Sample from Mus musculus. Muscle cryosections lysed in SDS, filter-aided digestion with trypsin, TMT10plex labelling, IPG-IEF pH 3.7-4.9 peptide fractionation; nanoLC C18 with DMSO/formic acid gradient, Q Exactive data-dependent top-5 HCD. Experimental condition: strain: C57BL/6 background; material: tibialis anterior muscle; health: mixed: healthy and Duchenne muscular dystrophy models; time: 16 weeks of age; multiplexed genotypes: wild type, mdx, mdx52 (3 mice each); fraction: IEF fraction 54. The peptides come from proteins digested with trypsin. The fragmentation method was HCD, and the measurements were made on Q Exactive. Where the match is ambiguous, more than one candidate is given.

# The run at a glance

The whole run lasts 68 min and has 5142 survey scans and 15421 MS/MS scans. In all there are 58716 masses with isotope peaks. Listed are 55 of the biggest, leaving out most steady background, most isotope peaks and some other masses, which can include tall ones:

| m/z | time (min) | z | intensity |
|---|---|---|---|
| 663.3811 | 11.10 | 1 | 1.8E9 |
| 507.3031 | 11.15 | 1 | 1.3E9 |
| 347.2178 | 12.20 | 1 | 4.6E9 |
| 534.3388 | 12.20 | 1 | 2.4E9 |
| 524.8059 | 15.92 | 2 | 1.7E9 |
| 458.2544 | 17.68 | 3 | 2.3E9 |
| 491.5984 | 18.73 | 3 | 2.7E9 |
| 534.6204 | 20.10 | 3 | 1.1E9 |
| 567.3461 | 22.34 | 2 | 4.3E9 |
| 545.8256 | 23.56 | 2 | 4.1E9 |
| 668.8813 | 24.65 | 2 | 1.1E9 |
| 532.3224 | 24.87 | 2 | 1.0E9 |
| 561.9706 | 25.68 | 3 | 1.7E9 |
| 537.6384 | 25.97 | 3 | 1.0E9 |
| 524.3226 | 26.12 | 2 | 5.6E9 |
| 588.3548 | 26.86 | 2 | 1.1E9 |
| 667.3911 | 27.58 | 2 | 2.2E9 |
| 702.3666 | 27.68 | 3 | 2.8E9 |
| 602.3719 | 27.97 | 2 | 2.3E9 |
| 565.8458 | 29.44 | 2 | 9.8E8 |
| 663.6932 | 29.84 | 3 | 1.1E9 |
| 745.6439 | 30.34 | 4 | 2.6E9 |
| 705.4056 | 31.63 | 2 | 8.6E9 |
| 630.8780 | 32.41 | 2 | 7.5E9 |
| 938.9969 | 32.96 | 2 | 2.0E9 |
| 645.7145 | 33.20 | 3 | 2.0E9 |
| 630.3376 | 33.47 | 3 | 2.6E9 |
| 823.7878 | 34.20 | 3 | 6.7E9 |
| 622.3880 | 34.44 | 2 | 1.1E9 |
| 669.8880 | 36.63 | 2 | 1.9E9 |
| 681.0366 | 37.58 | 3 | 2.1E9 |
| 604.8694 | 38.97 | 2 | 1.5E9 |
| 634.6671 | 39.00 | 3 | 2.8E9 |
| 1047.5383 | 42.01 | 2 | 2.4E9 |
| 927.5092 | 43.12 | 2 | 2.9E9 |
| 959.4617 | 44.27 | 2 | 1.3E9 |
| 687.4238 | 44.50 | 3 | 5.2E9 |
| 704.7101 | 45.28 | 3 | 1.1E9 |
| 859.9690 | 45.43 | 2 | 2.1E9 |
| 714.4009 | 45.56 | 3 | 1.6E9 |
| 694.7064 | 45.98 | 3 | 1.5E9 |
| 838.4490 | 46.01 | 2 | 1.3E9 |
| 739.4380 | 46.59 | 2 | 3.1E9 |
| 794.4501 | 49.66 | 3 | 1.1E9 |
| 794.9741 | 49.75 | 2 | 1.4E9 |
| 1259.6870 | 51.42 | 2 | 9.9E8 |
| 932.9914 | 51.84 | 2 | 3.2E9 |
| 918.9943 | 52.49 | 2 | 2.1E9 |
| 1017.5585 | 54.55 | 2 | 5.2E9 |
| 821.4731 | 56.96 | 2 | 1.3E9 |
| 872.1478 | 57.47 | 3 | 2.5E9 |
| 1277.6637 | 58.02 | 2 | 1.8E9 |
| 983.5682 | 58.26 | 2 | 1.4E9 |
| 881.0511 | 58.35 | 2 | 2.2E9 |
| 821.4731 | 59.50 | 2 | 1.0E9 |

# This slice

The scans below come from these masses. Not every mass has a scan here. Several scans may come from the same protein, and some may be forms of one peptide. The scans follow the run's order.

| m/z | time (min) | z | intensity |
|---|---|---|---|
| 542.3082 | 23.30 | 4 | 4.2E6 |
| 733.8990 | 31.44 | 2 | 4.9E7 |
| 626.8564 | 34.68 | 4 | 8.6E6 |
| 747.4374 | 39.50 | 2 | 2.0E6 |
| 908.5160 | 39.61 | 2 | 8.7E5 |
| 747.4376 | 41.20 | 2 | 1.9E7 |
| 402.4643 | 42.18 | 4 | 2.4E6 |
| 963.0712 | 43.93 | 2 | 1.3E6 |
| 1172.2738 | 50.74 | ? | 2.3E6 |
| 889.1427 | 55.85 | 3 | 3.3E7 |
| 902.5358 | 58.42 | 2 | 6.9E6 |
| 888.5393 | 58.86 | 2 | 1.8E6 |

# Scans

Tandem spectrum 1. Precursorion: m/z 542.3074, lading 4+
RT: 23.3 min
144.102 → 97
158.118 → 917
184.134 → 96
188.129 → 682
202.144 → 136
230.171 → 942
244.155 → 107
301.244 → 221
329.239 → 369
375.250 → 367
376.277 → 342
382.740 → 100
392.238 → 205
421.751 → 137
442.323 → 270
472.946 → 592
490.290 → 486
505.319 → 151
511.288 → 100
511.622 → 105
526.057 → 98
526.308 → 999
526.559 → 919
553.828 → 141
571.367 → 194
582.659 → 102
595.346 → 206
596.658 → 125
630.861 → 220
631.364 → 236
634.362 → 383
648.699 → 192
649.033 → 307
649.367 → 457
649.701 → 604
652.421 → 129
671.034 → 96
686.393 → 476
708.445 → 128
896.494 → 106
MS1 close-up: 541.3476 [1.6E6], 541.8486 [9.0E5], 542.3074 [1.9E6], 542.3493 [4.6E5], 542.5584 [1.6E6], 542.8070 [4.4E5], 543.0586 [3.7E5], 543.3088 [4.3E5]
Best hit: (tmt)-VIEN(deam)RAM(ox)K(tmt)DEEK(tmt), firm, 99%
Ion assignments:
526.308 precursor-CH4SO^4+
230.171 tag ion
526.559 precursor-CH4SO^4+ 13C
686.393 b4
634.362 y3
329.239 b1
376.277 y1
442.323 b2
301.244 a1
571.367 b3
505.319 y2
553.828 y5^2+
421.751 b5^2+
244.155 y2-H2O^2+
511.622 b9^3+

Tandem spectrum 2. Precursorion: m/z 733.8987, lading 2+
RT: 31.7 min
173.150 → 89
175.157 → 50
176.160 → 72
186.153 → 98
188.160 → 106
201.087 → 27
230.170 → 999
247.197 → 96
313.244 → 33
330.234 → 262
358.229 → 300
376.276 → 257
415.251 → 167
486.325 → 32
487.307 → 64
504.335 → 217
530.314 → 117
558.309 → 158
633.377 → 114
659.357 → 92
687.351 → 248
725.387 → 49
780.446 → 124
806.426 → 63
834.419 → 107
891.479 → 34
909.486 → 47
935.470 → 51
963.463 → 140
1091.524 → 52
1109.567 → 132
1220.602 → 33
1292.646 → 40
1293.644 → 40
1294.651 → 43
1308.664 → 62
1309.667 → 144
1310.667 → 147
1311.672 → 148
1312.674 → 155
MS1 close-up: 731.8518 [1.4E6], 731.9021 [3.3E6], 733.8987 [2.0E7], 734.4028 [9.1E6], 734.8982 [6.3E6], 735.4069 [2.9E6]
Best hit: (tmt)-QGE(me)EFEQK(tmt), good, 90%
Ion assignments:
230.170 tag ion
358.229 b1
330.234 a1
376.276 y1
687.351 b4
504.335 y2
415.251 b2
558.309 b3
963.463 b6
1109.567 y7
780.446 y4
530.314 a3
633.377 y3
834.419 b5
659.357 a4
487.307 y2-NH3
806.426 a5
1091.524 b7
935.470 a6
725.387 precursor-NH3^2+
909.486 y5
891.479 y5-H2O
486.325 y2-H2O
201.087 internal GE(me)

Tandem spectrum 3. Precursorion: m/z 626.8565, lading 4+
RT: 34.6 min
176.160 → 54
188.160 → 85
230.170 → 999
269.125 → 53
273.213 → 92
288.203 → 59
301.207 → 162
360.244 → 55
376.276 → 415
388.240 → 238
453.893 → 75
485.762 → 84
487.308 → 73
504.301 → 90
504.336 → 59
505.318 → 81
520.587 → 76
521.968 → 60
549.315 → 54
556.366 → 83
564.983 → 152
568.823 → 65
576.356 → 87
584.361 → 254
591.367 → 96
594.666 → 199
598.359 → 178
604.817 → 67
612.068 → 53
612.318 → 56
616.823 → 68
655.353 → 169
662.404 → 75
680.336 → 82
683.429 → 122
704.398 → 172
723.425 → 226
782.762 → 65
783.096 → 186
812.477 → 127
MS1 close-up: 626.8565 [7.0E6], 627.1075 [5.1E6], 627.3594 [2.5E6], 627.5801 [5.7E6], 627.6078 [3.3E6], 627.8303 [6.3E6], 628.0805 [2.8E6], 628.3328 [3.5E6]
Best hit: (tmt)-ASPVVEERPDK(tmt)DFAEK(tmt), firm, 99%
Ion assignments:
230.170 tag ion
376.276 y1
584.361 b4
388.240 b2
723.425 y4
594.666 b12^3+
598.359 y6^2+
704.398 y8^2+
655.353 b10^2+
301.207 b1
564.983 y10^3+
812.477 b6
683.429 b5
273.213 a1
576.356 y3
556.366 a4
505.318 y2
487.308 y2-H2O
521.968 y9^3+
360.244 a2
549.315 b8^2+

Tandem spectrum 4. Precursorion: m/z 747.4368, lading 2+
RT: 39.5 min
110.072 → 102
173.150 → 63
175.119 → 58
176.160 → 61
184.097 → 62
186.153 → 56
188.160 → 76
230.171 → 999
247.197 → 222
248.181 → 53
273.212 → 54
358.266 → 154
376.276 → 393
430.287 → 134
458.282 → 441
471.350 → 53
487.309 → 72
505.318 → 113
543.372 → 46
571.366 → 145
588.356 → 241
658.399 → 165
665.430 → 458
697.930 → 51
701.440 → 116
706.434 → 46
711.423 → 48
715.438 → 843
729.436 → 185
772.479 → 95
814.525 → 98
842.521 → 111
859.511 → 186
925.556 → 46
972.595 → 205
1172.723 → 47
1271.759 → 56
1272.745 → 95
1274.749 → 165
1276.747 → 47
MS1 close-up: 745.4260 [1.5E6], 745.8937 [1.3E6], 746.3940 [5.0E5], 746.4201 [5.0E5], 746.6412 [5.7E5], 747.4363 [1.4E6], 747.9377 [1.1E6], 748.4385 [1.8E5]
Best hit: (tmt)-K(succ)LSAIM(ox)EK(tmt), good, 90%
Ion assignments:
230.171 tag ion
715.438 precursor-CH4SO^2+
458.282 b1
376.276 y1
588.356 y3-CH4SO
972.595 y7-CH4SO
859.511 y6-CH4SO
729.436 b4
658.399 b3
358.266 y1-H2O
571.366 b2
430.287 a1
701.440 a4
505.318 y2
842.521 b5
814.525 a5
772.479 y5-CH4SO
487.309 y2-H2O
711.423 b4-H2O
925.556 b6-CH4SO
543.372 a2

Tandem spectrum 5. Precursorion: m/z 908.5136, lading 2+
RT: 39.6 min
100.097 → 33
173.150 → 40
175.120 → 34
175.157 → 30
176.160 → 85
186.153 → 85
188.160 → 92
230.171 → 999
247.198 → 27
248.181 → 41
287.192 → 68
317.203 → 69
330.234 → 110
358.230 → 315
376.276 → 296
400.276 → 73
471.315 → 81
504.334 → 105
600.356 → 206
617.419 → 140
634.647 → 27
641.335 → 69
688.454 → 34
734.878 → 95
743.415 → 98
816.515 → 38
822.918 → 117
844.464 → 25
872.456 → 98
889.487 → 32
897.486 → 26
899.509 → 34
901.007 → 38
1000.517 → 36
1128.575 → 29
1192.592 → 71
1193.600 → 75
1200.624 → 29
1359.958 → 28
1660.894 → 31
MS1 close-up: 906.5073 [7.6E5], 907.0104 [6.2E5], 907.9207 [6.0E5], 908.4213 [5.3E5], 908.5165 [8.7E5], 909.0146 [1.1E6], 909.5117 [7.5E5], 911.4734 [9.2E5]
Best hit: (tmt)-QLEE(me)EQQALQK(tmt), good, 85%
Ion assignments:
230.171 tag ion
358.230 b1
376.276 y1
600.356 b3
617.419 y3
330.234 a1
504.334 y2
872.456 b5
743.415 b4
471.315 b2
816.515 y5
1000.517 b6
688.454 y4
899.509 precursor-H2O^2+
1128.575 b7
844.464 a5

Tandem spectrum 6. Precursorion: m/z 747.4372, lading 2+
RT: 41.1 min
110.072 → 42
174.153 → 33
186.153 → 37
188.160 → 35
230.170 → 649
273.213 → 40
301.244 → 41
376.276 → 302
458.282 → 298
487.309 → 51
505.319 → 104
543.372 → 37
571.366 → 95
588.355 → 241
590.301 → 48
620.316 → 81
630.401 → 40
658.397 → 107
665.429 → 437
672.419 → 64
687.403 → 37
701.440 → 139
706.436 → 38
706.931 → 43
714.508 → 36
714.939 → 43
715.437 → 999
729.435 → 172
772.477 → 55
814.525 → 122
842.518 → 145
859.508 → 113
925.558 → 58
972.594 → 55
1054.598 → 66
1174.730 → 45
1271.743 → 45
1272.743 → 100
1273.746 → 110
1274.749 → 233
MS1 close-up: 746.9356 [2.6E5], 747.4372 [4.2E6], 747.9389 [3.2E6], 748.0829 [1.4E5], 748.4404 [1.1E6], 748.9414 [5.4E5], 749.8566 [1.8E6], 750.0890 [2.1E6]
The same precursor as scan 4, but 2 min later. Shared peaks include that scan's b1, b2, b3, b4, b5, y1 and y2.
Best hit: (tmt)-K(succ)LSAIM(ox)EK(tmt), good, 90%
Ion assignments:
715.437 precursor-CH4SO^2+
230.170 tag ion
376.276 y1
458.282 b1
588.355 y3-CH4SO
729.435 b4
842.518 b5
701.440 a4
814.525 a5
859.508 y6-CH4SO
658.397 b3
505.319 y2
571.366 b2
1054.598 b7-CH4SO
925.558 b6-CH4SO
972.594 y7-CH4SO
772.477 y5-CH4SO
487.309 y2-H2O
630.401 a3
543.372 a2

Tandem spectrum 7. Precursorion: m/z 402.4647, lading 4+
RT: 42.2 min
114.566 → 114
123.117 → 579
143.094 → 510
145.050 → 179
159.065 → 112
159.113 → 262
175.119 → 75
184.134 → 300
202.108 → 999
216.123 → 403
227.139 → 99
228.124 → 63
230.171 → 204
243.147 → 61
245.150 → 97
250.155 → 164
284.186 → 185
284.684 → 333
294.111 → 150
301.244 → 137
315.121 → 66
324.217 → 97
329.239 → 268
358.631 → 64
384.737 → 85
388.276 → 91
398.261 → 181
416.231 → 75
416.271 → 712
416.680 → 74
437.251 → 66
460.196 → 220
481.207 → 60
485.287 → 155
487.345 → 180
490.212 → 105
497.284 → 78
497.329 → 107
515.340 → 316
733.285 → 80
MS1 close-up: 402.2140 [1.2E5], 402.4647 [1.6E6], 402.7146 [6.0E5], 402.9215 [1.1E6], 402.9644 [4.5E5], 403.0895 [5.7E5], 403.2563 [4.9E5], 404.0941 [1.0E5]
Best hit: (tmt)-VSVISVEEPPQR + a calcium ion in place of two protons (+37.947 Da) (site open), good, 90%
Ion assignments:
416.271 b2
515.340 b3
329.239 b1
230.171 tag ion
398.261 b2-H2O
487.345 a3
301.244 a1
497.329 b3-H2O
490.212 y8^2+
388.276 a2
497.284 y4
175.119 y1
481.207 y8-H2O^2+

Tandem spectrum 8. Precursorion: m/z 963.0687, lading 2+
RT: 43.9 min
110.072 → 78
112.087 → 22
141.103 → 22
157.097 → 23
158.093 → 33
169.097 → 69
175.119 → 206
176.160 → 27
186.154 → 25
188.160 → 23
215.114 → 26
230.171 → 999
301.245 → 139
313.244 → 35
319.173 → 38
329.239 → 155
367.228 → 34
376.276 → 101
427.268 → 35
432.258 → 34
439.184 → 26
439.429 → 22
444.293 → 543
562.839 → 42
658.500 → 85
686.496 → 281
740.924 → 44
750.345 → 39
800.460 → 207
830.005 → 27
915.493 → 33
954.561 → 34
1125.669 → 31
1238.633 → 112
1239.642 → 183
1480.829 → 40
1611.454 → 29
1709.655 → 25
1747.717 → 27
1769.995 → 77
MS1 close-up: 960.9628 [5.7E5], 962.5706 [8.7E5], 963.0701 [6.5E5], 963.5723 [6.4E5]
Best hit: (tmt)-VK(tmt)PPEDLQDLGVR with an M+1 precursor, firm, 99%
Ion assignments:
230.171 tag ion
444.293 y4
686.496 b2
800.460 y7
175.119 y1
1239.642 y11 13C
329.239 b1
301.245 a1
1238.633 y11
658.500 a2
740.924 b9^2+
562.839 b6^2+
1480.829 b9
427.268 y4-NH3
915.493 y8
158.093 y1-NH3
439.184 internal PPED
157.097 internal GV
112.087 immonium R-NH3

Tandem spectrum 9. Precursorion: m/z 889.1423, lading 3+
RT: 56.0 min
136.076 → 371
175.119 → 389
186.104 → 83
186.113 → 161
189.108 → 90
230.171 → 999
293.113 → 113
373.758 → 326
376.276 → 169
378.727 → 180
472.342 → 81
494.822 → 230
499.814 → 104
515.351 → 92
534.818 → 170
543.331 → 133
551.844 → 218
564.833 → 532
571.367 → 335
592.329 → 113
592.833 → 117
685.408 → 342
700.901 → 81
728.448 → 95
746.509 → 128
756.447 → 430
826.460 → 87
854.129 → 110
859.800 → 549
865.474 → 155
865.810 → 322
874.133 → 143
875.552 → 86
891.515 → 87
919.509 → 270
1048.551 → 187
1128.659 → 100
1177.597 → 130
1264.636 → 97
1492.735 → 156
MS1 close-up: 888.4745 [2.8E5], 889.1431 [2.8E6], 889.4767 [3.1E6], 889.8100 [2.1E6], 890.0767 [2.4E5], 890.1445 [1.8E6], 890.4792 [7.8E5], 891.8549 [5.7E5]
Best hit: (tmt)-LK(succ)NAYEESLEHLETFK(tmt)R, good, 90%
Ion assignments:
230.171 tag ion
756.447 b4
175.119 y1
136.076 immonium Y
685.408 b3
571.367 b2
919.509 b5
1048.551 b6
378.727 b4^2+
1177.597 b7
1264.636 b8
728.448 a4
515.351 y2-NH3
891.515 a5

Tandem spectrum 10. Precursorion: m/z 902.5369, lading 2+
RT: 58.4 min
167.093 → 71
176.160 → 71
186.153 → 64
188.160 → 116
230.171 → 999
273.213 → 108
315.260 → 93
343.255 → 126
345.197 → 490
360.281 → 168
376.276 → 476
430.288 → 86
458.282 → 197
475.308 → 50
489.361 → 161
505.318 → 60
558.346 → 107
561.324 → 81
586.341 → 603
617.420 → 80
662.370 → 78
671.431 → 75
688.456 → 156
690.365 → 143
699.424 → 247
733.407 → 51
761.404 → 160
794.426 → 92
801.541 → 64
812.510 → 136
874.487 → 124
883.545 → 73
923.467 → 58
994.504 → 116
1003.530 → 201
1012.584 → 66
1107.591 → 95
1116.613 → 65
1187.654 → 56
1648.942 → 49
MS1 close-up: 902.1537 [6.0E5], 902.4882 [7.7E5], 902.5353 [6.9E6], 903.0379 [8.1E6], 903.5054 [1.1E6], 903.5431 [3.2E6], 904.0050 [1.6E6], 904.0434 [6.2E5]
Best hit: (tmt)-LW(diox)EALEIAQLK(tmt), good, 90%
Ion assignments:
230.171 tag ion
376.276 y1
1003.530 b6
489.361 y2
761.404 b4
688.456 y4
690.365 b3
343.255 b1
874.487 b5
315.260 a1
561.324 b2
617.420 y3
662.370 a3
671.431 y4-NH3
1116.613 b7
801.541 y5
1187.654 b8
733.407 a4

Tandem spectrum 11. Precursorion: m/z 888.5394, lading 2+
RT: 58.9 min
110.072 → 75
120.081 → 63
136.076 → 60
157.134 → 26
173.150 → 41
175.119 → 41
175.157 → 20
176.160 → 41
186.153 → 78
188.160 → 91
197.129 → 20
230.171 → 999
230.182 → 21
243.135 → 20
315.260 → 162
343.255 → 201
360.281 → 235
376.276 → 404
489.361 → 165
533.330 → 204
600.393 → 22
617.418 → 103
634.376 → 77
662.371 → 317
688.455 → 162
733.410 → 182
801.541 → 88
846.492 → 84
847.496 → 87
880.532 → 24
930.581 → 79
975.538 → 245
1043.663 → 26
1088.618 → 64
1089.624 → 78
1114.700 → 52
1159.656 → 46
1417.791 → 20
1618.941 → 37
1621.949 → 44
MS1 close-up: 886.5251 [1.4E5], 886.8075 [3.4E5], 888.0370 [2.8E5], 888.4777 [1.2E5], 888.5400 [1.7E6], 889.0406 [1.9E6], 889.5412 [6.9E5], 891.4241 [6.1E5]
Against scan 10, the neutral mass is about 27.99 Da lighter. The peaks in common include that scan's b1, y1, y2, y3, y4 and y5. Shifted by that mass: scan 10's b2 to 533.330, b3 to 662.371, b4 to 733.410, b5 to 846.492, b6 to 975.538.
Best hit: (tmt)-LW(kyn)EALEIAQLK(tmt), good, 90%
Ion assignments:
230.171 tag ion
376.276 y1
662.371 b3
975.538 b6
533.330 b2
343.255 b1
733.410 b4
489.361 y2
315.260 a1
688.455 y4
617.418 y3
801.541 y5
847.496 b5 13C
846.492 b5
930.581 y6
1089.624 b7 13C
634.376 a3
1088.618 b7
1114.700 y8
1159.656 b8
1043.663 y7
600.393 y3-NH3
243.135 internal LE

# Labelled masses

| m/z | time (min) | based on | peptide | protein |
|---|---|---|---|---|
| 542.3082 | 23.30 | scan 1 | (tmt)-VIEN(deam)RAM(ox)K(tmt)DEEK(tmt) | Tpm2 (or a close relative) |
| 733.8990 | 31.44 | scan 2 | (tmt)-QGE(me)EFEQK(tmt) | Ak1 |
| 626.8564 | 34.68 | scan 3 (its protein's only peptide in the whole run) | (tmt)-ASPVVEERPDK(tmt)DFAEK(tmt) | Lrrfip1 (or a close relative) (rests on one peptide) |
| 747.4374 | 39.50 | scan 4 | (tmt)-K(succ)LSAIM(ox)EK(tmt) | Ak1 |
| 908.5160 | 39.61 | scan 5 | (tmt)-QLEE(me)EQQALQK(tmt) | Tpm2 |
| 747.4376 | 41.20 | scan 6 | (tmt)-K(succ)LSAIM(ox)EK(tmt) | Ak1 |
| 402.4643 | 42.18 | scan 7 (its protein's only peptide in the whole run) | (tmt)-VSVISVEEPPQR with a calcium ion in place of two protons (+37.947 Da); the site is not settled | Etfb (rests on one peptide) |
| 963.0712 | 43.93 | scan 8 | (tmt)-VK(tmt)PPEDLQDLGVR with an M+1 precursor | Abcc9 |
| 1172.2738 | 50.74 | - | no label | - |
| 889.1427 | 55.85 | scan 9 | (tmt)-LK(succ)NAYEESLEHLETFK(tmt)R | Myh7 (or a close relative) |
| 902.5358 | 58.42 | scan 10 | (tmt)-LW(diox)EALEIAQLK(tmt) | Abcc9 |
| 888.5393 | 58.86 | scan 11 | (tmt)-LW(kyn)EALEIAQLK(tmt) | Abcc9 |

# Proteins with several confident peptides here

- Scans 1 and 5: 2 peptides of Tropomyosin beta chain (Tpm2, P58774). These scans cover residues 38-48 and 129-140 of its 284 residues. 1 of the peptides could also come from a close relative.
- Scans 2, 4 and 6: 2 peptides of Adenylate kinase isoenzyme 1 (Ak1, Q9R0Y5). These scans cover residues 56-63 and 101-108 of its 194 residues.
- Scans 8, 10 and 11: 2 peptides of ATP-binding cassette sub-family C member 9 (Abcc9, P70170). These scans cover residues 202-214 and 1415-1425 of its 1546 residues.